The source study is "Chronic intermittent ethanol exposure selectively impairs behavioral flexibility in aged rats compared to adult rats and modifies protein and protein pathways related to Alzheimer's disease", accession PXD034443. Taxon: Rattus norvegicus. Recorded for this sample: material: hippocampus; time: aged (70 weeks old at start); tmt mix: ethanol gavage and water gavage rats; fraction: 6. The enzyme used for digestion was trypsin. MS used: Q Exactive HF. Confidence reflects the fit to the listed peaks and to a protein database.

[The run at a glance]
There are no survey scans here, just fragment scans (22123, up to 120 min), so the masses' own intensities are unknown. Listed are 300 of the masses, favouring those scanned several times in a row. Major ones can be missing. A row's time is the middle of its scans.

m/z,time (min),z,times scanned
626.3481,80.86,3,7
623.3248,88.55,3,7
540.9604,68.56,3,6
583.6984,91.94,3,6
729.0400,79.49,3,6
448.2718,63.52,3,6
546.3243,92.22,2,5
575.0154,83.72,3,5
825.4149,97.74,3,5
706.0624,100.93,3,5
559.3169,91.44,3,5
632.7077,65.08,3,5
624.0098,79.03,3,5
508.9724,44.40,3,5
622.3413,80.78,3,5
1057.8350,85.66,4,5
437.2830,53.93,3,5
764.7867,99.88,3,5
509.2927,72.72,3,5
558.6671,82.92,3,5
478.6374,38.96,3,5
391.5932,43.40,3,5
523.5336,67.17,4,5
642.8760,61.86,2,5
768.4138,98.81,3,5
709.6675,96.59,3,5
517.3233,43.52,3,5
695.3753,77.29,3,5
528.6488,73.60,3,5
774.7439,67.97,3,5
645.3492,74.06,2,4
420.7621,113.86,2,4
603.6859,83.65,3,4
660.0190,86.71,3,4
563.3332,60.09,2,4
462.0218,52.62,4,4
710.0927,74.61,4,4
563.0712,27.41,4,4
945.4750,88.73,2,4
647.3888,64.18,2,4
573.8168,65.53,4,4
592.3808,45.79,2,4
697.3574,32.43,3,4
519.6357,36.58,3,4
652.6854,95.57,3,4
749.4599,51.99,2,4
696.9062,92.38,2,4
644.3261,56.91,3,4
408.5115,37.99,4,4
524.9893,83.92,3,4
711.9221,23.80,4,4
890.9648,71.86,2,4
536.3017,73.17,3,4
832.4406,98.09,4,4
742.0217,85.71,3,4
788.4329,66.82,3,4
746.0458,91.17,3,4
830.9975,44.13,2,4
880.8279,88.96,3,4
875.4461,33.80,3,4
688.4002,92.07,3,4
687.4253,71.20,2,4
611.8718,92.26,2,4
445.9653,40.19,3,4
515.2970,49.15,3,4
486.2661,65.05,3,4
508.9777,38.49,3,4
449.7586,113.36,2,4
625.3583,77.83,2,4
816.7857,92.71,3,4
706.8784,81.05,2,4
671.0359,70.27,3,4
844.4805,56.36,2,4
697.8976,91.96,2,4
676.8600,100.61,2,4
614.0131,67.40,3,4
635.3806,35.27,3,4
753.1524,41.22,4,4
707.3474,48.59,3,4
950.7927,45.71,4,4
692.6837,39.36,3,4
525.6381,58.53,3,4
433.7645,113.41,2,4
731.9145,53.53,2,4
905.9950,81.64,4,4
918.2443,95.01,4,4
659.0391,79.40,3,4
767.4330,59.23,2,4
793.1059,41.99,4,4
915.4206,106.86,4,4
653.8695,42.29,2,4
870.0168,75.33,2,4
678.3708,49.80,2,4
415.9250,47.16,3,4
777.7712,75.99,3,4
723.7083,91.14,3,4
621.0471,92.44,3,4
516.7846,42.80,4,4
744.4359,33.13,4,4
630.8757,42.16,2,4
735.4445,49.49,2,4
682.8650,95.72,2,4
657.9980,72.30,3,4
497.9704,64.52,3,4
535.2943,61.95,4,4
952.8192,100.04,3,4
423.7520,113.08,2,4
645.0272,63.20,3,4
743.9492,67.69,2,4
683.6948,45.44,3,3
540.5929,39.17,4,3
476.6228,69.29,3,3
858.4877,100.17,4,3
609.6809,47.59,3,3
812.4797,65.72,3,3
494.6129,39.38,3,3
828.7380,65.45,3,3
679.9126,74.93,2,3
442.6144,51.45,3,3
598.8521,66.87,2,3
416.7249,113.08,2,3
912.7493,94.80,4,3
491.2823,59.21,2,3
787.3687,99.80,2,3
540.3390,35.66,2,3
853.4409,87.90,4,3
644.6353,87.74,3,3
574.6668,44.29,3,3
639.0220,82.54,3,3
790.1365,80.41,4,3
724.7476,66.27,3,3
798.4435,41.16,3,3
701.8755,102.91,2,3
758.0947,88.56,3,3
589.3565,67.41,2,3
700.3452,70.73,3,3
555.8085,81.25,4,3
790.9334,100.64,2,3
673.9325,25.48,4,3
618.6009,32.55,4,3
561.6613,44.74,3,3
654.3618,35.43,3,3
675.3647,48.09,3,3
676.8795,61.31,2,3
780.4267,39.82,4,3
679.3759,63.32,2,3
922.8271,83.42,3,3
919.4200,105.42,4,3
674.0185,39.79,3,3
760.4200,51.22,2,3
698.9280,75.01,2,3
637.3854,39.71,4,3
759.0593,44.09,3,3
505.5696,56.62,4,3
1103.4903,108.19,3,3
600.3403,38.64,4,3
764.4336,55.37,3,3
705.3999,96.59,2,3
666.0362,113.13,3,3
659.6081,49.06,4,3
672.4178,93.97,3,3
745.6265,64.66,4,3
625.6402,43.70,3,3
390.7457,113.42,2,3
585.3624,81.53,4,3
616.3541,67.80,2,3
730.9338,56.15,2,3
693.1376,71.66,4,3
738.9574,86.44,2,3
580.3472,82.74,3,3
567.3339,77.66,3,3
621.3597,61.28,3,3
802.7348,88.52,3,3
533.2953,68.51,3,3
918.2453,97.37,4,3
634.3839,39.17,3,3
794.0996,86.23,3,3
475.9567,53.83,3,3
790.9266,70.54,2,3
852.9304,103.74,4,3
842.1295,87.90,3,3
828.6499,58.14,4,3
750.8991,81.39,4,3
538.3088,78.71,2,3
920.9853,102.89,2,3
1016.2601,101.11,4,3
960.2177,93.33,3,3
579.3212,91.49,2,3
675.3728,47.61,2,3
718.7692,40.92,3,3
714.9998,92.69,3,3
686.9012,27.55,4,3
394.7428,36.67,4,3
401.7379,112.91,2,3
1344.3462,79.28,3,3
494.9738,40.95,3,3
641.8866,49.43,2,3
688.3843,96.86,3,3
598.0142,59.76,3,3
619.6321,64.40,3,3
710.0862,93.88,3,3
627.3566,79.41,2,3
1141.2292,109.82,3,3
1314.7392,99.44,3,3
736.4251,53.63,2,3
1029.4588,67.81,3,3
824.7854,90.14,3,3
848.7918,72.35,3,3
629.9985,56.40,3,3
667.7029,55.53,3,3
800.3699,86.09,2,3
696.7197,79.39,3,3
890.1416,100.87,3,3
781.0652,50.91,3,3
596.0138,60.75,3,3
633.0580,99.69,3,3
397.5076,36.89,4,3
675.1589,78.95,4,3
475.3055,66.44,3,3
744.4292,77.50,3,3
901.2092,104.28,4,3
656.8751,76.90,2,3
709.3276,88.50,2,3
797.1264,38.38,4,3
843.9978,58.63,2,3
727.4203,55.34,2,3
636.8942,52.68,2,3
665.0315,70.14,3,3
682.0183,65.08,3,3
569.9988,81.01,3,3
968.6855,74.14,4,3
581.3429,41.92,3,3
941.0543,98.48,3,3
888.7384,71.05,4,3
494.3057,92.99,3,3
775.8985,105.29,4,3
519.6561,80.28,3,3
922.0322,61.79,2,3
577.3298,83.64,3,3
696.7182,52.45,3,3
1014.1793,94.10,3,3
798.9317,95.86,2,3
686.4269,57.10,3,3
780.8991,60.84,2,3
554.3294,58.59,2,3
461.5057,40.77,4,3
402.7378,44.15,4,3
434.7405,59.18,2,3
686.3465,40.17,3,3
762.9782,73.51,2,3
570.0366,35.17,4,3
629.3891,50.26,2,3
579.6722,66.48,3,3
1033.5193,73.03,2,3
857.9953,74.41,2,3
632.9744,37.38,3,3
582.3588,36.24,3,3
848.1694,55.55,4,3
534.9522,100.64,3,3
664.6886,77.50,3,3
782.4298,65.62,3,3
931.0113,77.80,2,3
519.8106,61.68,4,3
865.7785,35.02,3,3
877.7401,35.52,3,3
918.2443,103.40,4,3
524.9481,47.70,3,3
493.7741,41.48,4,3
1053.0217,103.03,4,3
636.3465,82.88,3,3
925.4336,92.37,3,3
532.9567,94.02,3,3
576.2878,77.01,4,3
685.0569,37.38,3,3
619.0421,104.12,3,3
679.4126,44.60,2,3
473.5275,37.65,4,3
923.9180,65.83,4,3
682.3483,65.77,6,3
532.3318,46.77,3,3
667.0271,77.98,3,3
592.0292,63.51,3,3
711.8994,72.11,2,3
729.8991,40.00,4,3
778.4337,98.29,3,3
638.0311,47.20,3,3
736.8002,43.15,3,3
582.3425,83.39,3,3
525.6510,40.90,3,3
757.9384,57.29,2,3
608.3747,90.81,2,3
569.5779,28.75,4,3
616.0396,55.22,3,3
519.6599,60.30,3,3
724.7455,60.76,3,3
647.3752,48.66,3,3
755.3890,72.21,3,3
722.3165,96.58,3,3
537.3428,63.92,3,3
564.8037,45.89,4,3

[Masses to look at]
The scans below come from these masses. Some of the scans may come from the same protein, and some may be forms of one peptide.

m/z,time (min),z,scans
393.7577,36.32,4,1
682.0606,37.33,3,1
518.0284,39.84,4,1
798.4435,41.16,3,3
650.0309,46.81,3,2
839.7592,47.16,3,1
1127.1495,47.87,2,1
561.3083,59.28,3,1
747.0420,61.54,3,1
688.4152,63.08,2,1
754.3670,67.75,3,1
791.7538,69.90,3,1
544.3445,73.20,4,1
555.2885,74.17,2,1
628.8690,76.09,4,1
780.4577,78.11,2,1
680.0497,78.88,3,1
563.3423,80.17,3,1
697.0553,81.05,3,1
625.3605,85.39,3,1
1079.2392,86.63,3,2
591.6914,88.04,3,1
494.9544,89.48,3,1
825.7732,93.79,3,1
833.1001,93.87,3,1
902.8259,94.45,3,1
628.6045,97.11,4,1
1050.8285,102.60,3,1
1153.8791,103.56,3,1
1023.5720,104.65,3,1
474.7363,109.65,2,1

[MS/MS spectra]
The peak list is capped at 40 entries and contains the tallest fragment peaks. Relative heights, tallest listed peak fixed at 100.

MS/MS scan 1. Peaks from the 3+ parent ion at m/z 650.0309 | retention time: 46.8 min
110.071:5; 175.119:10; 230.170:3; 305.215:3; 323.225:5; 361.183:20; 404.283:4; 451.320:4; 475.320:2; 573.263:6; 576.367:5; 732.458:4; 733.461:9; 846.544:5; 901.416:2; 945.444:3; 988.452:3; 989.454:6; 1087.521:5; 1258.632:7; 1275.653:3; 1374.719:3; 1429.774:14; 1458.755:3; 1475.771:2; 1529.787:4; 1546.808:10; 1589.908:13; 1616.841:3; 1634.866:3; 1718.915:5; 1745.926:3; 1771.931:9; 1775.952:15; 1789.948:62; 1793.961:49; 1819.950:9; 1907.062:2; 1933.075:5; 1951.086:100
Top hit: [TMTpro]-VATVGLVSSTRPDGER
Confidence in the match: fairly high
Peak identities:
| m/z | ion |
|---|---|
| 175.119 | y1 |
| 361.183 | y3 |
| 573.263 | y5 |
| 404.283 | b1 |
| 475.320 | b2 |
| 576.367 | b3 |
| 732.458 | b5 |
| 305.215 | intact tag |

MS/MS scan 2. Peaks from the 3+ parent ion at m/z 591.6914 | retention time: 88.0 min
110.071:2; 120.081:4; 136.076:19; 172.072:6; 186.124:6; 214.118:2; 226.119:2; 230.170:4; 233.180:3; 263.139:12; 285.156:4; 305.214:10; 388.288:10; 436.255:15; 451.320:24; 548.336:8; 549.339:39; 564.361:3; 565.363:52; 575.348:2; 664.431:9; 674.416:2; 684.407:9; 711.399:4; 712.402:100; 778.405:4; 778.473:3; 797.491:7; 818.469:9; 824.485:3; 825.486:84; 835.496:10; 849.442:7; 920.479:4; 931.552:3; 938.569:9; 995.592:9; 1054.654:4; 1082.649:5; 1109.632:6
Top hit: [TMTpro]-MLYLLGNVNK[TMTpro]
Confidence in the match: high
Peak identities:
| m/z | ion |
|---|---|
| 451.320 | y1 |
| 565.363 | y2 |
| 664.431 | y3 |
| 778.473 | y4 |
| 835.496 | y5 |
| 436.255 | b1 |
| 549.339 | b2 |
| 712.402 | b3 |
| 825.486 | b4 |
| 938.569 | b5 |
| 995.592 | b6 |
| 1109.632 | b7 |
| 548.336 | y2-NH3 |
| 818.469 | y5-NH3 |
| 931.552 | y6-NH3 |
| 684.407 | a3 |
| 797.491 | a4 |
| 172.072 | int GN |
| 186.124 | int NV-CO |
| 214.118 | int NV |
| 285.156 | int LGN |
| 136.076 | imm. Y |
| 305.214 | intact tag |

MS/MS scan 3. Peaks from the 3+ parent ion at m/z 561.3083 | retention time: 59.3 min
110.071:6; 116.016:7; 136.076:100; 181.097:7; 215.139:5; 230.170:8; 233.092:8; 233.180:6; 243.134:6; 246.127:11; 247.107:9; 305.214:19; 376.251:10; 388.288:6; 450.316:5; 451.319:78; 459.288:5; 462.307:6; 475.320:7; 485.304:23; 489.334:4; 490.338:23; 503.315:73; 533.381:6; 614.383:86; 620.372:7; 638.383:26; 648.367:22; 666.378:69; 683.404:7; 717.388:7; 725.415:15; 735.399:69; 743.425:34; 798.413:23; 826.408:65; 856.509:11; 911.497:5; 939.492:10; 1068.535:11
Top hit: [TMTpro]-PTYC[Carbamidomethyl]LEYK[TMTpro]
Confidence in the match: high
Peak identities:
| m/z | ion |
|---|---|
| 451.319 | y1 |
| 614.383 | y2 |
| 743.425 | y3 |
| 856.509 | y4 |
| 503.315 | b2 |
| 666.378 | b3 |
| 826.408 | b4 |
| 939.492 | b5 |
| 1068.535 | b6 |
| 725.415 | y3-H2O |
| 485.304 | b2-H2O |
| 648.367 | b3-H2O |
| 475.320 | a2 |
| 638.383 | a3 |
| 798.413 | a4 |
| 911.497 | a5 |
| 215.139 | int LE-CO |
| 243.134 | int LE |
| 136.076 | imm. Y |
| 305.214 | intact tag |

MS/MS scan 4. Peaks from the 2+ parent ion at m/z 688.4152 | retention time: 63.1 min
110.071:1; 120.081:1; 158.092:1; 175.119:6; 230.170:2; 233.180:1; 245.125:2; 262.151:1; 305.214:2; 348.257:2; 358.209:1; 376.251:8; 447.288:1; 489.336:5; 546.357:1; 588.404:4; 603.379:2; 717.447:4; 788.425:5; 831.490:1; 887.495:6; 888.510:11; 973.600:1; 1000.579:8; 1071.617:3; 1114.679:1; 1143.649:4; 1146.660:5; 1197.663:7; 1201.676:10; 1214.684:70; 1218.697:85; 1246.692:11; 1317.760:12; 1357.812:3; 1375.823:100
Top hit: [TMTpro]-ALVEGGGILSR
Confidence in the match: high
Peak identities:
| m/z | ion |
|---|---|
| 175.119 | y1 |
| 262.151 | y2 |
| 788.425 | y8 |
| 887.495 | y9 |
| 1000.579 | y10 |
| 376.251 | b1 |
| 489.336 | b2 |
| 588.404 | b3 |
| 717.447 | b4 |
| 831.490 | b6 |
| 888.510 | b7 |
| 1114.679 | b9 |
| 158.092 | y1-NH3 |
| 245.125 | y2-NH3 |
| 358.209 | y3-NH3 |
| 348.257 | a1 |
| 1375.823 | parent |
| 305.214 | intact tag |

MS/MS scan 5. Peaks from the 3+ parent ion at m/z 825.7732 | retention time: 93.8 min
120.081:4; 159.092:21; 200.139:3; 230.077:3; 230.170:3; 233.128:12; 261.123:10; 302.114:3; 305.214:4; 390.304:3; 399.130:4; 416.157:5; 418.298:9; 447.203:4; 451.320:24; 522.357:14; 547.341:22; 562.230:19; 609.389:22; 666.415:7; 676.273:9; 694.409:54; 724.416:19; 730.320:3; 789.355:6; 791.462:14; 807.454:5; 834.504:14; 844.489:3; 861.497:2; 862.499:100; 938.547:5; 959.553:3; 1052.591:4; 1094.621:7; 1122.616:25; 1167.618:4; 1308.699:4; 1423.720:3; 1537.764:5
Top hit: [TMTpro]-LEFPAPYWDNITDSAK[TMTpro]
Confidence in the match: high
Peak identities:
| m/z | ion |
|---|---|
| 451.320 | y1 |
| 522.357 | y2 |
| 609.389 | y3 |
| 724.416 | y4 |
| 938.547 | y6 |
| 1052.591 | y7 |
| 1167.618 | y8 |
| 418.298 | b1 |
| 547.341 | b2 |
| 694.409 | b3 |
| 791.462 | b4 |
| 862.499 | b5 |
| 959.553 | b6 |
| 1122.616 | b7 |
| 1308.699 | b8 |
| 1423.720 | b9 |
| 1537.764 | b10 |
| 807.454 | y5-H2O |
| 844.489 | b5-H2O |
| 390.304 | a1 |
| 666.415 | a3 |
| 834.504 | a5 |
| 1094.621 | a7 |
| 230.077 | int DN |
| 233.128 | int PY-CO |
| 261.123 | int PY |
| 302.114 | int WD |
| 416.157 | int WDN |
| 447.203 | int PYW |
| 562.230 | int PYWD |
| 676.273 | int PYWDN |
| 730.320 | int PAPYWD |
| 789.355 | int PYWDNI |
| 120.081 | imm. F |
| 159.092 | imm. W |
| 305.214 | intact tag |

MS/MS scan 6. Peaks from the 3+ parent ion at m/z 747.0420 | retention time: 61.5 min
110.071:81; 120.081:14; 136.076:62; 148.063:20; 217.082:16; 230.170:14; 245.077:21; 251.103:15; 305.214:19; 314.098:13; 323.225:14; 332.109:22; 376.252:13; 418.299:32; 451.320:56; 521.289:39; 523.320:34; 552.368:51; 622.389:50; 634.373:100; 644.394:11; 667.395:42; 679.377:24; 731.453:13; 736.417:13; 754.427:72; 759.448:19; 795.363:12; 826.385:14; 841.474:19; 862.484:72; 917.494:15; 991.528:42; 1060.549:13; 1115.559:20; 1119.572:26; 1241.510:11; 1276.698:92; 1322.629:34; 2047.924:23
Top hit: [TMTpro]-SEILDESEDYSDTK[TMTpro]
Confidence in the match: high
Peak identities:
| m/z | ion |
|---|---|
| 451.320 | y1 |
| 552.368 | y2 |
| 667.395 | y3 |
| 754.427 | y4 |
| 917.494 | y5 |
| 521.289 | b2 |
| 634.373 | b3 |
| 862.484 | b5 |
| 991.528 | b6 |
| 1322.629 | b9 |
| 736.417 | y4-H2O |
| 1060.549 | b7-H2O |
| 217.082 | int ES |
| 245.077 | int DE |
| 251.103 | int YS |
| 314.098 | int DES-H2O |
| 332.109 | int DES |
| 136.076 | imm. Y |
| 305.214 | intact tag |

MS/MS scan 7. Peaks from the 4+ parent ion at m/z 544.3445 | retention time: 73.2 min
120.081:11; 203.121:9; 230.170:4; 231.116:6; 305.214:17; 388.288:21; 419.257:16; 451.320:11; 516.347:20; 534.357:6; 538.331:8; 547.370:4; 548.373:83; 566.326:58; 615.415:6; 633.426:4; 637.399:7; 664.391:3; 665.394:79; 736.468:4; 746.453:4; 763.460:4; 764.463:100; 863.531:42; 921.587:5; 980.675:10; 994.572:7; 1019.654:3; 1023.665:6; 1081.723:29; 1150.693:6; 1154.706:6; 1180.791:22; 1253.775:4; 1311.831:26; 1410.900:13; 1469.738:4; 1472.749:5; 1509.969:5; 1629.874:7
Top hit: [TMTpro]-NFVVVMVTK[TMTpro]PK[TMTpro]
Confidence in the match: high
Peak identities:
| m/z | ion |
|---|---|
| 451.320 | y1 |
| 548.373 | y2 |
| 980.675 | y3 |
| 1081.723 | y4 |
| 1180.791 | y5 |
| 1311.831 | y6 |
| 1410.900 | y7 |
| 1509.969 | y8 |
| 419.257 | b1 |
| 566.326 | b2 |
| 665.394 | b3 |
| 764.463 | b4 |
| 863.531 | b5 |
| 994.572 | b6 |
| 746.453 | b4-H2O |
| 538.331 | a2 |
| 637.399 | a3 |
| 736.468 | a4 |
| 203.121 | int VM-CO |
| 231.116 | int VM |
| 516.347 | int TK[TMTpro]-H2O |
| 534.357 | int TK[TMTpro] |
| 615.415 | int VTK[TMTpro]-H2O |
| 633.426 | int VTK[TMTpro] |
| 120.081 | imm. F |
| 305.214 | intact tag |

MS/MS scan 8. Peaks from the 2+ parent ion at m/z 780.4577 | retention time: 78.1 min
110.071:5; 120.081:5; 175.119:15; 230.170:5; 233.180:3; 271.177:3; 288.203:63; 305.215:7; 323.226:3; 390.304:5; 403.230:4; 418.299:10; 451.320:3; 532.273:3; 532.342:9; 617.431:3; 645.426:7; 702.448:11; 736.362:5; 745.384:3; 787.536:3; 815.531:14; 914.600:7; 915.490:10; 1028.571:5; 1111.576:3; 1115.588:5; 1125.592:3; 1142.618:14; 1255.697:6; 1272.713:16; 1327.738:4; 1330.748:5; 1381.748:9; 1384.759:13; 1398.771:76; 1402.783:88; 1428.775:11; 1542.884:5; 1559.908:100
Top hit: [TMTpro]-LNLGLVNEDIR
Confidence in the match: high
Peak identities:
| m/z | ion |
|---|---|
| 175.119 | y1 |
| 288.203 | y2 |
| 403.230 | y3 |
| 532.273 | y4 |
| 745.384 | y6 |
| 915.490 | y8 |
| 1028.571 | y9 |
| 1142.618 | y10 |
| 418.299 | b1 |
| 532.342 | b2 |
| 645.426 | b3 |
| 702.448 | b4 |
| 815.531 | b5 |
| 914.600 | b6 |
| 1272.713 | b9 |
| 271.177 | y2-NH3 |
| 1125.592 | y10-NH3 |
| 1255.697 | b9-NH3 |
| 390.304 | a1 |
| 617.431 | a3 |
| 787.536 | a5 |
| 1559.908 | parent |
| 305.215 | intact tag |

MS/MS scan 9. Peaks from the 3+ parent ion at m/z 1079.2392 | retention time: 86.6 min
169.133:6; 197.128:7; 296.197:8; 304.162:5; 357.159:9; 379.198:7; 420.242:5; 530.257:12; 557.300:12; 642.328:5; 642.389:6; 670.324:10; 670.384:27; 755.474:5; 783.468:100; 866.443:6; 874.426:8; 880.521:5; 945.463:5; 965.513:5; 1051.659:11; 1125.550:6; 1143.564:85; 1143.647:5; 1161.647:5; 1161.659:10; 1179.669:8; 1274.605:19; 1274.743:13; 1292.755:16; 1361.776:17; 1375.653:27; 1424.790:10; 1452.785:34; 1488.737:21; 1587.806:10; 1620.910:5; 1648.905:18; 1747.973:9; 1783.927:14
Top hit: [TMTpro]-DHILPPTTIC[Carbamidomethyl]PVVLTMPTAGTSVPEER
Confidence in the match: high
Peak identities:
| m/z | ion |
|---|---|
| 304.162 | y2 |
| 530.257 | y4 |
| 874.426 | y8 |
| 945.463 | y9 |
| 1143.564 | y11 |
| 1274.605 | y12 |
| 1375.653 | y13 |
| 1488.737 | y14 |
| 1587.806 | y15 |
| 1783.927 | y17 |
| 420.242 | b1 |
| 557.300 | b2 |
| 670.384 | b3 |
| 783.468 | b4 |
| 880.521 | b5 |
| 1179.669 | b8 |
| 1292.755 | b9 |
| 1452.785 | b10 |
| 1648.905 | b12 |
| 1747.973 | b13 |
| 1125.550 | y11-H2O |
| 1161.659 | b8-H2O |
| 1274.743 | b9-H2O |
| 642.389 | a3 |
| 755.474 | a4 |
| 1424.790 | a10 |
| 1620.910 | a12 |
| 169.133 | int PV-CO |
| 197.128 | int PV |
| 296.197 | int PVV |
| 357.159 | int C[Carbamidomethyl]PV |
| 670.324 | int PPTTIC[Carbamidomethyl] |

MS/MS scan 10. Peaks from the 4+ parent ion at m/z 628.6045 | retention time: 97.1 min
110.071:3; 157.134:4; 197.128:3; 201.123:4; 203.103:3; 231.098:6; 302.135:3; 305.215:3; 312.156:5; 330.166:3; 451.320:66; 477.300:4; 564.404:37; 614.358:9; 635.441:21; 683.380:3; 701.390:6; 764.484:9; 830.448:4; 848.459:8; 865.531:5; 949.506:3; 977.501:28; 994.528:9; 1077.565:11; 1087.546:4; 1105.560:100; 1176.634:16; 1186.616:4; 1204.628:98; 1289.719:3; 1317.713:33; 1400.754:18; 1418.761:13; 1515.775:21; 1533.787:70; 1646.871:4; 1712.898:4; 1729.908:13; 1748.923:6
Top hit: [TMTpro]-TAHSFEQVLTDITEAIK[TMTpro]
Confidence in the match: high
Peak identities:
| m/z | ion |
|---|---|
| 451.320 | y1 |
| 564.404 | y2 |
| 635.441 | y3 |
| 764.484 | y4 |
| 865.531 | y5 |
| 477.300 | b2 |
| 614.358 | b3 |
| 701.390 | b4 |
| 848.459 | b5 |
| 977.501 | b6 |
| 1105.560 | b7 |
| 1204.628 | b8 |
| 1317.713 | b9 |
| 1418.761 | b10 |
| 1533.787 | b11 |
| 1646.871 | b12 |
| 683.380 | b4-H2O |
| 830.448 | b5-H2O |
| 1087.546 | b7-H2O |
| 1186.616 | b8-H2O |
| 1400.754 | b10-H2O |
| 1515.775 | b11-H2O |
| 1729.908 | b13-H2O |
| 949.506 | a6 |
| 1077.565 | a7 |
| 1176.634 | a8 |
| 1289.719 | a9 |
| 203.103 | int TE-CO |
| 231.098 | int TE |
| 302.135 | int TEA |
| 312.156 | int LTD-H2O |
| 330.166 | int LTD |
| 110.071 | imm. H |
| 305.215 | intact tag |

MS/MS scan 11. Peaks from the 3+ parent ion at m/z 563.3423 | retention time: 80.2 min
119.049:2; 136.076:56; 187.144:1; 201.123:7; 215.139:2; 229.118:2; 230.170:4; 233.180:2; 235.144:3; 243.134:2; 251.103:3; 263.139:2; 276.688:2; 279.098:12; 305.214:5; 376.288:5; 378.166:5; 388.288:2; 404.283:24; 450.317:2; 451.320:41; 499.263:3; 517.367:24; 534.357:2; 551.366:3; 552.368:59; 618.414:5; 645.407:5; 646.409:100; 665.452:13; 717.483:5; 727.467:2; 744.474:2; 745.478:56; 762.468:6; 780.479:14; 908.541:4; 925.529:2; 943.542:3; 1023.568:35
Top hit: [TMTpro]-VIEVYDLTK[TMTpro]
Confidence in the match: high
Peak identities:
| m/z | ion |
|---|---|
| 451.320 | y1 |
| 552.368 | y2 |
| 276.688 | y2(2+) |
| 665.452 | y3 |
| 780.479 | y4 |
| 943.542 | y5 |
| 404.283 | b1 |
| 517.367 | b2 |
| 646.409 | b3 |
| 745.478 | b4 |
| 908.541 | b5 |
| 1023.568 | b6 |
| 534.357 | y2-H2O |
| 762.468 | y4-H2O |
| 925.529 | y5-H2O |
| 727.467 | b4-H2O |
| 376.288 | a1 |
| 618.414 | a3 |
| 717.483 | a4 |
| 187.144 | int LT-CO |
| 201.123 | int EV-CO |
| 215.139 | int LT |
| 229.118 | int EV |
| 235.144 | int VY-CO |
| 243.134 | int IE |
| 251.103 | int YD-CO |
| 263.139 | int VY |
| 279.098 | int YD |
| 378.166 | int VYD |
| 136.076 | imm. Y |
| 305.214 | intact tag |

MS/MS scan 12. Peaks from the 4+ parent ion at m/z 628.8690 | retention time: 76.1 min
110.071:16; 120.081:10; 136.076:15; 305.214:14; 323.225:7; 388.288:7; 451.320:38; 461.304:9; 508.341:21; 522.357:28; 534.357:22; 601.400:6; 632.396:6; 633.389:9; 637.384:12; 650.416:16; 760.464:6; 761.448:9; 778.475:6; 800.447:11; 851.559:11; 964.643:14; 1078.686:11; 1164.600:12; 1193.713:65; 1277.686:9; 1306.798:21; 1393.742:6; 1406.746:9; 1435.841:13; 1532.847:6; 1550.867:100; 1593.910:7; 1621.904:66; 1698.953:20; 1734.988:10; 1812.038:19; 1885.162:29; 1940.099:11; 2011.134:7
Top hit: [TMTpro]-NK[TMTpro]LNDLEDALQQAK[TMTpro]
Confidence in the match: high
Peak identities:
| m/z | ion |
|---|---|
| 451.320 | y1 |
| 522.357 | y2 |
| 650.416 | y3 |
| 778.475 | y4 |
| 851.559 | b2 |
| 964.643 | b3 |
| 1078.686 | b4 |
| 1193.713 | b5 |
| 1306.798 | b6 |
| 1435.841 | b7 |
| 1550.867 | b8 |
| 1621.904 | b9 |
| 1734.988 | b10 |
| 633.389 | y3-NH3 |
| 760.464 | y4-H2O |
| 761.448 | y4-NH3 |
| 1532.847 | b8-H2O |
| 1593.910 | a9 |
| 305.214 | intact tag |

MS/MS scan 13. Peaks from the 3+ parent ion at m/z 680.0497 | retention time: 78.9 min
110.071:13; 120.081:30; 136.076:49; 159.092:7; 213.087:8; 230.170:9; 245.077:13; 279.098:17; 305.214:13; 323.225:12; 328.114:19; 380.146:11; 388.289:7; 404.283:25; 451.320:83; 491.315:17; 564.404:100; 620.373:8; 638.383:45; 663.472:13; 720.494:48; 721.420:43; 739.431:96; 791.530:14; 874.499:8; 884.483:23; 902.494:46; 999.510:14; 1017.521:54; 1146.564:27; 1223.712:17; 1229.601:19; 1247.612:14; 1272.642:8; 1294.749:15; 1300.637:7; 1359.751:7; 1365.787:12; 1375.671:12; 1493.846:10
Top hit: [TMTpro]-VSFTYDETAGVLK[TMTpro]
Confidence in the match: high
Peak identities:
| m/z | ion |
|---|---|
| 451.320 | y1 |
| 564.404 | y2 |
| 663.472 | y3 |
| 720.494 | y4 |
| 791.530 | y5 |
| 404.283 | b1 |
| 491.315 | b2 |
| 638.383 | b3 |
| 739.431 | b4 |
| 902.494 | b5 |
| 1017.521 | b6 |
| 1146.564 | b7 |
| 1247.612 | b8 |
| 1375.671 | b10 |
| 620.373 | b3-H2O |
| 721.420 | b4-H2O |
| 884.483 | b5-H2O |
| 999.510 | b6-H2O |
| 1229.601 | b8-H2O |
| 1300.637 | b9-H2O |
| 874.499 | a5 |
| 245.077 | int DE |
| 279.098 | int YD |
| 380.146 | int TYD |
| 120.081 | imm. F |
| 136.076 | imm. Y |
| 305.214 | intact tag |

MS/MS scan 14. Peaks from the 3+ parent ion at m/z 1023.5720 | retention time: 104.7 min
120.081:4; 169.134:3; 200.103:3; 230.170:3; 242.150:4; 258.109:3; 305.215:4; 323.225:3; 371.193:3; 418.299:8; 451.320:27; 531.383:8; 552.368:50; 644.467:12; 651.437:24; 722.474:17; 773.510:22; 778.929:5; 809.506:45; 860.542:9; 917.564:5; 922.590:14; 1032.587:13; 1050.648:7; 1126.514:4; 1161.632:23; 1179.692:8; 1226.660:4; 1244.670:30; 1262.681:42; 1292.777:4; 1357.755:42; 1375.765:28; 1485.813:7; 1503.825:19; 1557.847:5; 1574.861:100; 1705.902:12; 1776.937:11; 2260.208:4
Top hit: [TMTpro]-LLLESGDETLQAMALEQISAVTK[TMTpro]
Confidence in the match: high
Peak identities:
| m/z | ion |
|---|---|
| 451.320 | y1 |
| 552.368 | y2 |
| 651.437 | y3 |
| 722.474 | y4 |
| 809.506 | y5 |
| 922.590 | y6 |
| 1050.648 | y7 |
| 1179.692 | y8 |
| 1292.777 | y9 |
| 418.299 | b1 |
| 531.383 | b2 |
| 644.467 | b3 |
| 773.510 | b4 |
| 860.542 | b5 |
| 917.564 | b6 |
| 1032.587 | b7 |
| 1161.632 | b8 |
| 1262.681 | b9 |
| 1375.765 | b10 |
| 1503.825 | b11 |
| 1574.861 | b12 |
| 1705.902 | b13 |
| 1776.937 | b14 |
| 2260.208 | b18 |
| 1244.670 | b9-H2O |
| 1357.755 | b10-H2O |
| 1485.813 | b11-H2O |
| 1557.847 | b12-NH3 |
| 200.103 | int QA |
| 242.150 | int LQ |
| 258.109 | int EQ |
| 371.193 | int LEQ |
| 305.215 | intact tag |

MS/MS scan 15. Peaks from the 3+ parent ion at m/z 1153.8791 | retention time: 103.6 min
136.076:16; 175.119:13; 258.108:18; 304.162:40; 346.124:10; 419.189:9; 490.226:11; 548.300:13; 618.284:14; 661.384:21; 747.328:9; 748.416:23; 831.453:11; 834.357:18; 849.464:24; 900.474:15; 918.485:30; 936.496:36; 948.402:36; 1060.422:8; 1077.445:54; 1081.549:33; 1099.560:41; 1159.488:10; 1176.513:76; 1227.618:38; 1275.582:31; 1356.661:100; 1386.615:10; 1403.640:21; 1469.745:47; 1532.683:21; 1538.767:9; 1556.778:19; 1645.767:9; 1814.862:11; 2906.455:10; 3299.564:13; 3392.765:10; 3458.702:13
Top hit: [TMTpro]-QDLSTSYQELSEELEQVVENSEQADER
Confidence in the match: high
Peak identities:
| m/z | ion |
|---|---|
| 175.119 | y1 |
| 304.162 | y2 |
| 419.189 | y3 |
| 490.226 | y4 |
| 618.284 | y5 |
| 747.328 | y6 |
| 834.357 | y7 |
| 948.402 | y8 |
| 1077.445 | y9 |
| 1176.513 | y10 |
| 1275.582 | y11 |
| 1403.640 | y12 |
| 1532.683 | y13 |
| 1645.767 | y14 |
| 548.300 | b2 |
| 661.384 | b3 |
| 748.416 | b4 |
| 849.464 | b5 |
| 936.496 | b6 |
| 1099.560 | b7 |
| 1227.618 | b8 |
| 1356.661 | b9 |
| 1469.745 | b10 |
| 1556.778 | b11 |
| 1814.862 | b13 |
| 1060.422 | y9-NH3 |
| 1159.488 | y10-NH3 |
| 1386.615 | y12-NH3 |
| 831.453 | b5-H2O |
| 918.485 | b6-H2O |
| 1081.549 | b7-H2O |
| 1538.767 | b11-H2O |
| 258.108 | int QE |
| 346.124 | int SEE |
| 136.076 | imm. Y |

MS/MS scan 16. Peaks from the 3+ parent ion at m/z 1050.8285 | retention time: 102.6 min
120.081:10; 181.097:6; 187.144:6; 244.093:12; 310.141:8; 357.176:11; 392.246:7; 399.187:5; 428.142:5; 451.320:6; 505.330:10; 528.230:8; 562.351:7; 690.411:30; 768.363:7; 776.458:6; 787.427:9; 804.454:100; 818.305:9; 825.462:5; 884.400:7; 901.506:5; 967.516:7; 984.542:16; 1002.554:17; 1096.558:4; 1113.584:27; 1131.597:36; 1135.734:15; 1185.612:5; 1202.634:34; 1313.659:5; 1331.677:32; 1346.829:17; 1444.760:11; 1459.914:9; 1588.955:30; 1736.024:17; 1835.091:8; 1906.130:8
Top hit: unknown

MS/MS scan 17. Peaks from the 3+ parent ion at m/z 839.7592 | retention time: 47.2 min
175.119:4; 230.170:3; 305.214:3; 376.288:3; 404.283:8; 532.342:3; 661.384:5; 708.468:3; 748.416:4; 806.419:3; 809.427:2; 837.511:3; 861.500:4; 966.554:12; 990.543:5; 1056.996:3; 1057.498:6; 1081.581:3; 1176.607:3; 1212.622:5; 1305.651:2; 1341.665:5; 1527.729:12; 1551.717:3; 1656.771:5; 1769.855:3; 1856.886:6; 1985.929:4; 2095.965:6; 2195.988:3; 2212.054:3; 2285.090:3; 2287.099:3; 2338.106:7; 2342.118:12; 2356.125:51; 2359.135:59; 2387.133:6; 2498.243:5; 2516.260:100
Top hit: [TMTpro]-VQESLEGEEMDEETK[TMTpro]R
Confidence in the match: high
Peak identities:
| m/z | ion |
|---|---|
| 175.119 | y1 |
| 708.468 | y3 |
| 837.511 | y4 |
| 966.554 | y5 |
| 1081.581 | y6 |
| 1212.622 | y7 |
| 1341.665 | y8 |
| 1527.729 | y10 |
| 1656.771 | y11 |
| 1769.855 | y12 |
| 1856.886 | y13 |
| 1985.929 | y14 |
| 1057.498 | y15(2+) |
| 404.283 | b1 |
| 532.342 | b2 |
| 661.384 | b3 |
| 748.416 | b4 |
| 861.500 | b5 |
| 990.543 | b6 |
| 1176.607 | b8 |
| 1305.651 | b9 |
| 1551.717 | b11 |
| 2095.965 | y15-H2O |
| 376.288 | a1 |
| 305.214 | intact tag |

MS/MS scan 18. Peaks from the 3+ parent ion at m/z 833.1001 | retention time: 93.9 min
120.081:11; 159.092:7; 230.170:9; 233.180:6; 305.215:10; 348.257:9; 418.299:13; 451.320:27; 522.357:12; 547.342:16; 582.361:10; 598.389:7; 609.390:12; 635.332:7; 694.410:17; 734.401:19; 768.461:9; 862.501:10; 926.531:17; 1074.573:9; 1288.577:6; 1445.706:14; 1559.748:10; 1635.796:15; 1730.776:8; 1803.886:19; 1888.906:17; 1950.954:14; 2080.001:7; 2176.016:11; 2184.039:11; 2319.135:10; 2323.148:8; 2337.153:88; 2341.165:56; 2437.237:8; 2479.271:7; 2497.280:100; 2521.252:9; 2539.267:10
Relative to scan 5, the neutral mass is about 21.98 Da heavier. Recurring here: that scan's b1, b2, b3, b5, y1, y2 and y3. Shifted by that mass: scan 5's b9 to 1445.706, b10 to 1559.748.
Top hit: [TMTpro]-LEFPAPYWDNITDSAK[TMTpro] with a sodium ion in place of a proton (+21.982 Da); the site is not settled
Confidence in the match: fairly high
Peak identities:
| m/z | ion |
|---|---|
| 451.320 | y1 |
| 522.357 | y2 |
| 609.390 | y3 |
| 1635.796 | y11 |
| 1803.886 | y13 |
| 1950.954 | y14 |
| 2080.001 | y15 |
| 418.299 | b1 |
| 547.342 | b2 |
| 694.410 | b3 |
| 862.501 | b5 |
| 1445.706 | b9 |
| 1559.748 | b10 |
| 1888.906 | b13 |
| 2497.280 | parent |
| 120.081 | imm. F |
| 159.092 | imm. W |
| 305.215 | intact tag |

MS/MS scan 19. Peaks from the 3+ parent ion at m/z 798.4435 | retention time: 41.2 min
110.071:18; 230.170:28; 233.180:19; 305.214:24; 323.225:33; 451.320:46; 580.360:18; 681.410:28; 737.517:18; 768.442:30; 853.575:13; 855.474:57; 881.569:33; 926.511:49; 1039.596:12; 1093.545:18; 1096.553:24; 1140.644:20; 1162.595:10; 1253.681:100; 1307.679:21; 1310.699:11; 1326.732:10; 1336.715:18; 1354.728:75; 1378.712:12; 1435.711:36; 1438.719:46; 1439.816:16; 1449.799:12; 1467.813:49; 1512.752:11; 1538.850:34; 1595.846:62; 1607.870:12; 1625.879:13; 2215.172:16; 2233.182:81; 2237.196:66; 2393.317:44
Top hit: [TMTpro]-K[TMTpro]GSPC[Carbamidomethyl]DTLASSTEK[TMTpro]
Confidence in the match: high
Peak identities:
| m/z | ion |
|---|---|
| 451.320 | y1 |
| 580.360 | y2 |
| 681.410 | y3 |
| 768.442 | y4 |
| 855.474 | y5 |
| 926.511 | y6 |
| 1039.596 | y7 |
| 1140.644 | y8 |
| 1512.752 | y11 |
| 737.517 | b1 |
| 881.569 | b3 |
| 1253.681 | b6 |
| 1354.728 | b7 |
| 1467.813 | b8 |
| 1538.850 | b9 |
| 1625.879 | b10 |
| 1336.715 | b7-H2O |
| 1449.799 | b8-H2O |
| 1607.870 | b10-H2O |
| 853.575 | a3 |
| 1326.732 | a7 |
| 1439.816 | a8 |
| 2393.317 | parent |
| 305.214 | intact tag |

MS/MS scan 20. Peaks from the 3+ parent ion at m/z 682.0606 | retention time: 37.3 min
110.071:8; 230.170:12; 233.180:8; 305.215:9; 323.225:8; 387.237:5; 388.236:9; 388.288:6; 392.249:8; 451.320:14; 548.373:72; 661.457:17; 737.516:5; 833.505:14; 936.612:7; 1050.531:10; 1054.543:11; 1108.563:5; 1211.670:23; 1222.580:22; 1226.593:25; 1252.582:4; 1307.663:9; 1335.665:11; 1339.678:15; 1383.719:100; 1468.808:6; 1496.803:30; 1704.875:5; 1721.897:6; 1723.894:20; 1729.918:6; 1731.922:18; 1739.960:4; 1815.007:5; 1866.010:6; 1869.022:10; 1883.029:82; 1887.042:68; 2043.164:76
Top hit: [TMTpro]-K[TMTpro]AQC[Carbamidomethyl]DGDIPK[TMTpro]
Confidence in the match: high
Peak identities:
| m/z | ion |
|---|---|
| 451.320 | y1 |
| 548.373 | y2 |
| 661.457 | y3 |
| 833.505 | y5 |
| 1108.563 | y7 |
| 1307.663 | y9 |
| 737.516 | b1 |
| 936.612 | b3 |
| 1211.670 | b5 |
| 1383.719 | b7 |
| 1496.803 | b8 |
| 1468.808 | a8 |
| 305.215 | intact tag |

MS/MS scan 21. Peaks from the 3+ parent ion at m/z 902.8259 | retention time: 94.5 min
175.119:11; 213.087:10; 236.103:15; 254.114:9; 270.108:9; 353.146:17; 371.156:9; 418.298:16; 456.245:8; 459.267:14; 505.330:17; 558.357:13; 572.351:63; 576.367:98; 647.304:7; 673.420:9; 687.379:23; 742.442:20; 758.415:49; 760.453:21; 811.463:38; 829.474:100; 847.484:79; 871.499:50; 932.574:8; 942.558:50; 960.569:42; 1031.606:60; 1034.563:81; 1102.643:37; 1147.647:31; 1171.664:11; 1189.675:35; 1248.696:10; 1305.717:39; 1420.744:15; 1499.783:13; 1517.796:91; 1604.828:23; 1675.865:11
Top hit: [TMTpro]-LSAPSSLAASPDGTLYIADLGNIR
Confidence in the match: high
Peak identities:
| m/z | ion |
|---|---|
| 175.119 | y1 |
| 459.267 | y4 |
| 572.351 | y5 |
| 687.379 | y6 |
| 758.415 | y7 |
| 871.499 | y8 |
| 1034.563 | y9 |
| 1147.647 | y10 |
| 1248.696 | y11 |
| 1305.717 | y12 |
| 1420.744 | y13 |
| 1517.796 | y14 |
| 1604.828 | y15 |
| 1675.865 | y16 |
| 418.298 | b1 |
| 505.330 | b2 |
| 576.367 | b3 |
| 673.420 | b4 |
| 760.453 | b5 |
| 847.484 | b6 |
| 960.569 | b7 |
| 1031.606 | b8 |
| 1102.643 | b9 |
| 1189.675 | b10 |
| 1499.783 | y14-H2O |
| 558.357 | b3-H2O |
| 742.442 | b5-H2O |
| 829.474 | b6-H2O |
| 942.558 | b7-H2O |
| 1171.664 | b10-H2O |
| 932.574 | a7 |
| 213.087 | int PD |
| 270.108 | int PDG |
| 371.156 | int ASPD |
| 456.245 | int PSSLA |
| 647.304 | int PDGTLY |

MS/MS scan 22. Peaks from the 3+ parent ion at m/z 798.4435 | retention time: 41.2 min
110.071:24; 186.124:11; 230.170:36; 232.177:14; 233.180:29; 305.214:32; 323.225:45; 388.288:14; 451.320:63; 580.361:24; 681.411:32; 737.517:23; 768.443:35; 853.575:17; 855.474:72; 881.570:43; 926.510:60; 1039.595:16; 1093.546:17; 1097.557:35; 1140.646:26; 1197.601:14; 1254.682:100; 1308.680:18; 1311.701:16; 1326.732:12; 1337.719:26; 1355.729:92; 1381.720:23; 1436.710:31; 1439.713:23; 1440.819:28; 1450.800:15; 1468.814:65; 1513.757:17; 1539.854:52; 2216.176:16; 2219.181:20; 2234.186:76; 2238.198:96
Same precursor as scan 19 and at about the same time. The peaks in common include scan 19's y1, y2, y3, y4, y5, y6, y7 and y8.
Top hit: [TMTpro]-K[TMTpro]GSPC[Carbamidomethyl]DTLASSTEK[TMTpro]
Confidence in the match: high
Peak identities:
| m/z | ion |
|---|---|
| 451.320 | y1 |
| 580.361 | y2 |
| 681.411 | y3 |
| 768.443 | y4 |
| 855.474 | y5 |
| 926.510 | y6 |
| 1039.595 | y7 |
| 1140.646 | y8 |
| 737.517 | b1 |
| 881.570 | b3 |
| 853.575 | a3 |
| 305.214 | intact tag |

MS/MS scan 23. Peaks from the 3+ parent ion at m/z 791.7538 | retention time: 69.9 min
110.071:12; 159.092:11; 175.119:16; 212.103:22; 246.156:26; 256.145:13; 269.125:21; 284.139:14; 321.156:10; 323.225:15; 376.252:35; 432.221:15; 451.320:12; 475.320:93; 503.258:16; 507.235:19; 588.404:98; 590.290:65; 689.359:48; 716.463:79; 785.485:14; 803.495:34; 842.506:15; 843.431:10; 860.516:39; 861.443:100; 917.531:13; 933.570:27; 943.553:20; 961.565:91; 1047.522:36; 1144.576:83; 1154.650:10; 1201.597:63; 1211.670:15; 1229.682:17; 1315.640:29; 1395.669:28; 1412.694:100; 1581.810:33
Top hit: [TMTpro]-AVLQSGTPNGPWATVSAGEAR
Confidence in the match: high
Peak identities:
| m/z | ion |
|---|---|
| 175.119 | y1 |
| 246.156 | y2 |
| 432.221 | y4 |
| 503.258 | y5 |
| 590.290 | y6 |
| 689.359 | y7 |
| 861.443 | y9 |
| 1047.522 | y10 |
| 1144.576 | y11 |
| 1201.597 | y12 |
| 1315.640 | y13 |
| 1412.694 | y14 |
| 376.252 | b1 |
| 475.320 | b2 |
| 588.404 | b3 |
| 716.463 | b4 |
| 803.495 | b5 |
| 860.516 | b6 |
| 961.565 | b7 |
| 1229.682 | b10 |
| 843.431 | y9-H2O |
| 1395.669 | y14-NH3 |
| 785.485 | b5-H2O |
| 842.506 | b6-H2O |
| 943.553 | b7-H2O |
| 1154.650 | b9-H2O |
| 1211.670 | b10-H2O |
| 933.570 | a7 |
| 212.103 | int PN |
| 256.145 | int PW-CO |
| 269.125 | int PNG |
| 284.139 | int PW |
| 159.092 | imm. W |

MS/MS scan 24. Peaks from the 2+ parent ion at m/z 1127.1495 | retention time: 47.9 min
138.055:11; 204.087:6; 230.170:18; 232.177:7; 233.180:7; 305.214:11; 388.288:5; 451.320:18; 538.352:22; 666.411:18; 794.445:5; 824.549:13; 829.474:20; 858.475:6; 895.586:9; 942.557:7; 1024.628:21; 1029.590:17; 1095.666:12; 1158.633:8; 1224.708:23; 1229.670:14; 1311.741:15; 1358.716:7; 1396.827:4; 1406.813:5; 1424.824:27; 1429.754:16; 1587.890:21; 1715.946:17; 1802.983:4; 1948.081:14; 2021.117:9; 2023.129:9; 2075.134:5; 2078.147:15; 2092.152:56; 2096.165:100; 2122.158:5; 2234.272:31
Top hit: [TMTpro]-SK[TMTpro]AEAESLYQSK[TMTpro]
Confidence in the match: high
Peak identities:
| m/z | ion |
|---|---|
| 451.320 | y1 |
| 538.352 | y2 |
| 666.411 | y3 |
| 829.474 | y4 |
| 942.557 | y5 |
| 1029.590 | y6 |
| 1158.633 | y7 |
| 1229.670 | y8 |
| 1358.716 | y9 |
| 1429.754 | y10 |
| 824.549 | b2 |
| 895.586 | b3 |
| 1024.628 | b4 |
| 1095.666 | b5 |
| 1224.708 | b6 |
| 1311.741 | b7 |
| 1424.824 | b8 |
| 1587.890 | b9 |
| 794.445 | b9(2+) |
| 1715.946 | b10 |
| 858.475 | b10(2+) |
| 1802.983 | b11 |
| 1406.813 | b8-H2O |
| 1396.827 | a8 |
| 305.214 | intact tag |

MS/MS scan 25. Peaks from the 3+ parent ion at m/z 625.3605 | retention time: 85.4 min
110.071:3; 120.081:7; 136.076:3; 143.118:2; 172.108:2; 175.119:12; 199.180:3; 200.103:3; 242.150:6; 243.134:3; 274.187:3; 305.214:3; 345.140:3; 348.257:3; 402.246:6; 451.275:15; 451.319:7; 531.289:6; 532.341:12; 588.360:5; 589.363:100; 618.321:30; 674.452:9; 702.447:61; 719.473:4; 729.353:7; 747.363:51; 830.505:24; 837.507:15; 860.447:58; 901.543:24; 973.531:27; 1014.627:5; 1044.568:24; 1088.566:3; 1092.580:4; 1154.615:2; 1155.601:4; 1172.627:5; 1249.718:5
Top hit: [TMTpro]-NLGLQALLESEQVR
Confidence in the match: high
Peak identities:
| m/z | ion |
|---|---|
| 175.119 | y1 |
| 274.187 | y2 |
| 402.246 | y3 |
| 531.289 | y4 |
| 618.321 | y5 |
| 747.363 | y6 |
| 860.447 | y7 |
| 973.531 | y8 |
| 1044.568 | y9 |
| 1172.627 | y10 |
| 532.341 | b2 |
| 589.363 | b3 |
| 702.447 | b4 |
| 830.505 | b5 |
| 901.543 | b6 |
| 1014.627 | b7 |
| 729.353 | y6-H2O |
| 1154.615 | y10-H2O |
| 1155.601 | y10-NH3 |
| 674.452 | a4 |
| 172.108 | int QA-CO |
| 200.103 | int QA |
| 242.150 | int LQ |
| 243.134 | int LE |
| 345.140 | int SEQ |
| 305.214 | intact tag |

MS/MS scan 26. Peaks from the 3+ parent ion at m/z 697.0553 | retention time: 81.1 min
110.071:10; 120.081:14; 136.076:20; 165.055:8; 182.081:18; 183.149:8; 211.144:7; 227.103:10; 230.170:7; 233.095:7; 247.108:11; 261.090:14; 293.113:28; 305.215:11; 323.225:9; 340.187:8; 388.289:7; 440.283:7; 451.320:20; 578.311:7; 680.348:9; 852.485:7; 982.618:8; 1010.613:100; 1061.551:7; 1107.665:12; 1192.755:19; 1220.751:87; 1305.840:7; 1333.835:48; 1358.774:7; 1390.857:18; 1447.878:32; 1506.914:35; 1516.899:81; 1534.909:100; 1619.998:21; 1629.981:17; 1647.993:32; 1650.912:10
Top hit: [TMTpro]-SGEK[TMTpro]PLLGGSLMEY
Confidence in the match: high
Peak identities:
| m/z | ion |
|---|---|
| 182.081 | y1 |
| 578.311 | b3 |
| 1010.613 | b4 |
| 1107.665 | b5 |
| 1220.751 | b6 |
| 1333.835 | b7 |
| 1390.857 | b8 |
| 1447.878 | b9 |
| 1534.909 | b10 |
| 1647.993 | b11 |
| 293.113 | y2-H2O |
| 1516.899 | b10-H2O |
| 1629.981 | b11-H2O |
| 982.618 | a4 |
| 1192.755 | a6 |
| 1305.840 | a7 |
| 1506.914 | a10 |
| 1619.998 | a11 |
| 183.149 | int PL-CO |
| 211.144 | int PL |
| 233.095 | int ME-CO |
| 261.090 | int ME |
| 136.076 | imm. Y |
| 305.215 | intact tag |

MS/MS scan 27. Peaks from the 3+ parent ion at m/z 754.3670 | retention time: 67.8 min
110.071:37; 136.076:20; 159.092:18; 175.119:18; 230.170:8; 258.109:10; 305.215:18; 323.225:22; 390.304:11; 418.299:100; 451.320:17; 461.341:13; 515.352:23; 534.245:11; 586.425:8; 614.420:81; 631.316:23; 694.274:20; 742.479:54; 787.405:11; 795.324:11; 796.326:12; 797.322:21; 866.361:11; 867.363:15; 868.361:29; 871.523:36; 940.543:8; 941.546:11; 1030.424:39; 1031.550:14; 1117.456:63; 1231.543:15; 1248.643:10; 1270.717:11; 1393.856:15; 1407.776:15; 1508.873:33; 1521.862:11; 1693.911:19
Top hit: [TMTpro]-LPVQEC[Carbamidomethyl]LSYATC[Carbamidomethyl]AQC[Carbamidomethyl]R isolated at M+1
Confidence in the match: high
Peak identities:
| m/z | ion |
|---|---|
| 175.119 | y1 |
| 534.245 | y4 |
| 694.274 | y5 |
| 795.324 | y6 |
| 866.361 | y7 |
| 418.299 | b1 |
| 515.352 | b2 |
| 614.420 | b3 |
| 742.479 | b4 |
| 871.523 | b5 |
| 1031.550 | b6 |
| 390.304 | a1 |
| 586.425 | a3 |
| 258.109 | int QE |
| 136.076 | imm. Y |
| 305.215 | intact tag |
| 796.326 | y6 13C |
| 867.363 | y7 13C |

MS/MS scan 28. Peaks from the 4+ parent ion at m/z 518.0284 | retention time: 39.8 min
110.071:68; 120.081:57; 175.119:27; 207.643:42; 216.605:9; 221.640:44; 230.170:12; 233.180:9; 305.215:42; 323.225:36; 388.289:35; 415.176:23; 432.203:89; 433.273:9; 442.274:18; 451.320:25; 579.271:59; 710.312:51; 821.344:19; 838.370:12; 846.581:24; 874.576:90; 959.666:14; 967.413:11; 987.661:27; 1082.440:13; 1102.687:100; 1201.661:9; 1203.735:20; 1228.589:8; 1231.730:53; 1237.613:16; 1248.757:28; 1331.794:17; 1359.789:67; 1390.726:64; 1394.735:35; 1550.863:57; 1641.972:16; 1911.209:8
Top hit: [TMTpro]-HK[TMTpro]IDEQMFPC[Carbamidomethyl]R
Confidence in the match: high
Peak identities:
| m/z | ion |
|---|---|
| 175.119 | y1 |
| 432.203 | y3 |
| 216.605 | y3(2+) |
| 579.271 | y4 |
| 710.312 | y5 |
| 838.370 | y6 |
| 967.413 | y7 |
| 1082.440 | y8 |
| 442.274 | b1 |
| 221.640 | b1(2+) |
| 874.576 | b2 |
| 987.661 | b3 |
| 1102.687 | b4 |
| 1231.730 | b5 |
| 1359.789 | b6 |
| 415.176 | y3-NH3 |
| 821.344 | y6-NH3 |
| 846.581 | a2 |
| 959.666 | a3 |
| 1203.735 | a5 |
| 1331.794 | a6 |
| 110.071 | imm. H |
| 120.081 | imm. F |
| 305.215 | intact tag |

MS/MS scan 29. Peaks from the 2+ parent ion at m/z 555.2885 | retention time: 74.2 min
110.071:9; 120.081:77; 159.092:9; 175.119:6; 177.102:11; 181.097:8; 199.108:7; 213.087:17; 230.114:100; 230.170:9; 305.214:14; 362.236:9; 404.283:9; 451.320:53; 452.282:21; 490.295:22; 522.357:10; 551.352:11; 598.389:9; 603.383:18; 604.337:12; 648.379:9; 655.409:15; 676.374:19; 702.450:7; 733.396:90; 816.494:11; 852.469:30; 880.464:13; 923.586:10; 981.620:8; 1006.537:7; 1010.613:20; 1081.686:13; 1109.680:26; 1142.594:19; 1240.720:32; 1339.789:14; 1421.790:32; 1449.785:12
Top hit: [TMTpro]-GQWGFPN
Confidence in the match: fairly high
Peak identities:
| m/z | ion |
|---|---|
| 230.114 | y2 |
| 362.236 | b1 |
| 490.295 | b2 |
| 676.374 | b3 |
| 733.396 | b4 |
| 880.464 | b5 |
| 213.087 | y2-NH3 |
| 648.379 | a3 |
| 852.469 | a5 |
| 120.081 | imm. F |
| 159.092 | imm. W |
| 305.214 | intact tag |

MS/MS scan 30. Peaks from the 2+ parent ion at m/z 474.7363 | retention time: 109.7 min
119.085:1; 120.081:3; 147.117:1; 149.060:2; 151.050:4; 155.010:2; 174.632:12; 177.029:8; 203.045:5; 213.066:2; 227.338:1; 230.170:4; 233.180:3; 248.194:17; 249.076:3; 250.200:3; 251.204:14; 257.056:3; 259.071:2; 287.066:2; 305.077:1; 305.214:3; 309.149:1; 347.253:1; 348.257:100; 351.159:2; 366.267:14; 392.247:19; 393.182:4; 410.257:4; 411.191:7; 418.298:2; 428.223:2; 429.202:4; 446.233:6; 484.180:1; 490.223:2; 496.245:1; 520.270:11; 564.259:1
Top hit: no peptide assigned

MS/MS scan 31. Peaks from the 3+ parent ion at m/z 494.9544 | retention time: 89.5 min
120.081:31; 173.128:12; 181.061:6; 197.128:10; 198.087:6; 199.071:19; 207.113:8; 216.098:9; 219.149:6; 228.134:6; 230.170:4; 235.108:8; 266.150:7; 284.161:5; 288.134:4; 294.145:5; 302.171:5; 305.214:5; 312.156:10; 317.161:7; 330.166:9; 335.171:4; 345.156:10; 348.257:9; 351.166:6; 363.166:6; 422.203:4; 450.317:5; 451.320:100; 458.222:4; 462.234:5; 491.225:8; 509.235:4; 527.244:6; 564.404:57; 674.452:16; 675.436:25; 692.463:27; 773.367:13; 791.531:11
Top hit: [Acetyl]-SSLGASFVQIK[TMTpro]
Confidence in the match: high
Peak identities:
| m/z | ion |
|---|---|
| 451.320 | y1 |
| 564.404 | y2 |
| 692.463 | y3 |
| 791.531 | y4 |
| 330.166 | b3 |
| 458.222 | b5 |
| 674.452 | y3-H2O |
| 675.436 | y3-NH3 |
| 199.071 | b2-H2O |
| 312.156 | b3-H2O |
| 527.244 | b6-H2O |
| 302.171 | a3 |
| 198.087 | int GAS-H2O |
| 207.113 | int SF-CO |
| 216.098 | int GAS |
| 228.134 | int VQ |
| 235.108 | int SF |
| 363.166 | int GASF |
| 462.234 | int SFVQ |
| 120.081 | imm. F |
| 305.214 | intact tag |

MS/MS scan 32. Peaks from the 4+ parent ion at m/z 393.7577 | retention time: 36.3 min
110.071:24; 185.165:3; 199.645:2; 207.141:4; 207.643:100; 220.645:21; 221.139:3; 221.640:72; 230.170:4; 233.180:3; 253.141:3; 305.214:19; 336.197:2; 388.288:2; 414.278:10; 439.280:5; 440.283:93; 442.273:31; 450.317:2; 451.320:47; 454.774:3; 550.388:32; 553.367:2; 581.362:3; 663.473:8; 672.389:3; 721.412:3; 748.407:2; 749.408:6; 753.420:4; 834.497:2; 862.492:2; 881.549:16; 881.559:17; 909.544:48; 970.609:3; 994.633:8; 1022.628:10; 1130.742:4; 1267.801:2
Top hit: [TMTpro]-RELLALVK[TMTpro], carrying a sodium ion in place of a proton (+21.982 Da) at an undetermined site
Confidence in the match: low
Peak identities:
| m/z | ion |
|---|---|
| 451.320 | y1 |
| 550.388 | y2 |
| 663.473 | y3 |
| 909.544 | b5 |
| 1022.628 | b6 |
| 881.549 | a5 |
| 994.633 | a6 |
| 305.214 | intact tag |

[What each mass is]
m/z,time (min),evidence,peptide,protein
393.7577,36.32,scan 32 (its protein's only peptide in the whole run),[TMTpro]-RELLALVK[TMTpro] with a sodium ion in place of a proton (+21.982 Da); the site is not settled (only a guess),"Cdk5rap3, if the peptide is right (rests on one peptide)"
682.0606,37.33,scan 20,[TMTpro]-K[TMTpro]AQC[Carbamidomethyl]DGDIPK[TMTpro],Akap9
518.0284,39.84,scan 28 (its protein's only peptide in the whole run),[TMTpro]-HK[TMTpro]IDEQMFPC[Carbamidomethyl]R,Mkln1 (rests on one peptide)
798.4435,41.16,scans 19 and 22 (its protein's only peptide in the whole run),[TMTpro]-K[TMTpro]GSPC[Carbamidomethyl]DTLASSTEK[TMTpro],Ncoa1 (rests on one peptide)
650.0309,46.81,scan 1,[TMTpro]-VATVGLVSSTRPDGER,Plxnb2
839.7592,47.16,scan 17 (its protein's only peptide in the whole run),[TMTpro]-VQESLEGEEMDEETK[TMTpro]R,Zfyve1 (rests on one peptide)
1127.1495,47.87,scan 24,[TMTpro]-SK[TMTpro]AEAESLYQSK[TMTpro],"KRT1 of Homo sapiens (or a close relative), a contaminant"
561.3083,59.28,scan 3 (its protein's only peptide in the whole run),[TMTpro]-PTYC[Carbamidomethyl]LEYK[TMTpro],Enpp6 (rests on one peptide)
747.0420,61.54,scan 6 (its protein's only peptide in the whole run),[TMTpro]-SEILDESEDYSDTK[TMTpro],Cnnm3 (rests on one peptide)
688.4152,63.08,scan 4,[TMTpro]-ALVEGGGILSR,Lamb2
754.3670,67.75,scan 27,[TMTpro]-LPVQEC[Carbamidomethyl]LSYATC[Carbamidomethyl]AQC[Carbamidomethyl]R isolated at M+1,Plxnb2
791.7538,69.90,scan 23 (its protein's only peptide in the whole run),[TMTpro]-AVLQSGTPNGPWATVSAGEAR,Ache (rests on one peptide)
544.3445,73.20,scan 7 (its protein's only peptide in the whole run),[TMTpro]-NFVVVMVTK[TMTpro]PK[TMTpro],Rad23b (rests on one peptide)
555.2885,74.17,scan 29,[TMTpro]-GQWGFPN,Lamb2
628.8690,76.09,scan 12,[TMTpro]-NK[TMTpro]LNDLEDALQQAK[TMTpro],"KRT1 of Homo sapiens (or a close relative), a contaminant"
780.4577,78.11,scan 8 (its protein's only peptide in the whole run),[TMTpro]-LNLGLVNEDIR,Smcr8 (rests on one peptide)
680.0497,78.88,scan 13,[TMTpro]-VSFTYDETAGVLK[TMTpro],Tenm3
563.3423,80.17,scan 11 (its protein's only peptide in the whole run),[TMTpro]-VIEVYDLTK[TMTpro],Phaf1 (rests on one peptide)
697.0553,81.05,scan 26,[TMTpro]-SGEK[TMTpro]PLLGGSLMEY,Hp1bp3
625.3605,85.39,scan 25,[TMTpro]-NLGLQALLESEQVR,Akap9
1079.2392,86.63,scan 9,[TMTpro]-DHILPPTTIC[Carbamidomethyl]PVVLTMPTAGTSVPEER,Dgkb
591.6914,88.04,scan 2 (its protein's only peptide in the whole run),[TMTpro]-MLYLLGNVNK[TMTpro],Hbs1l (rests on one peptide)
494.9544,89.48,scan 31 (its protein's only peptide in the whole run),[Acetyl]-SSLGASFVQIK[TMTpro],Map3k20 (rests on one peptide)
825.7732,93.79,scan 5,[TMTpro]-LEFPAPYWDNITDSAK[TMTpro],Dclk2
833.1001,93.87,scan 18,[TMTpro]-LEFPAPYWDNITDSAK[TMTpro] + a sodium ion in place of a proton (+21.982 Da) (site open),Dclk2
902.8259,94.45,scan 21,[TMTpro]-LSAPSSLAASPDGTLYIADLGNIR,Tenm3
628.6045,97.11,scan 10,[TMTpro]-TAHSFEQVLTDITEAIK[TMTpro],Dclk2 (or a close relative)
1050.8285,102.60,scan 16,not assigned,-
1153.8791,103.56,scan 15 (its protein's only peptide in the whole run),[TMTpro]-QDLSTSYQELSEELEQVVENSEQADER,Pacc1 (rests on one peptide)
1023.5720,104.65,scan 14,[TMTpro]-LLLESGDETLQAMALEQISAVTK[TMTpro],Nbas
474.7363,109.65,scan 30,not assigned,-

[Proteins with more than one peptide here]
- Scans 1 and 27: 2 peptides of Plexin-B2 (Plxnb2, A6K7K6). These scans cover residues 151-166 and 466-481 of its 1841 residues.
- Scans 4 and 29: 2 peptides of Laminin subunit beta-2 (Lamb2, P15800). These scans cover residues 870-876 and 1469-1479 of its 1801 residues.
- Scans 5, 10 and 18: 2 peptides of Serine/threonine-protein kinase DCLK2 (Dclk2, Q5MPA9). These scans cover residues 219-235 and 625-640 of its 767 residues. 1 of the peptides could also come from a close relative.
- Scans 12 and 24: 2 peptides of Keratin, type II cytoskeletal 1 (KRT1, P04264, Homo sapiens), a common contaminant. These scans cover residues 365-376 and 442-455 of its 644 residues.
- Scans 13 and 21: 2 peptides of Teneurin transmembrane protein 3 (Tenm3, A0ABK0M886). These scans cover residues 1492-1515 and 1987-1999 of its 2720 residues.
- Scans 20 and 25: 2 peptides of A-kinase anchoring protein 9 (Akap9, A0A0G2K548). These scans cover residues 24-33 and 3238-3251 of its 3847 residues.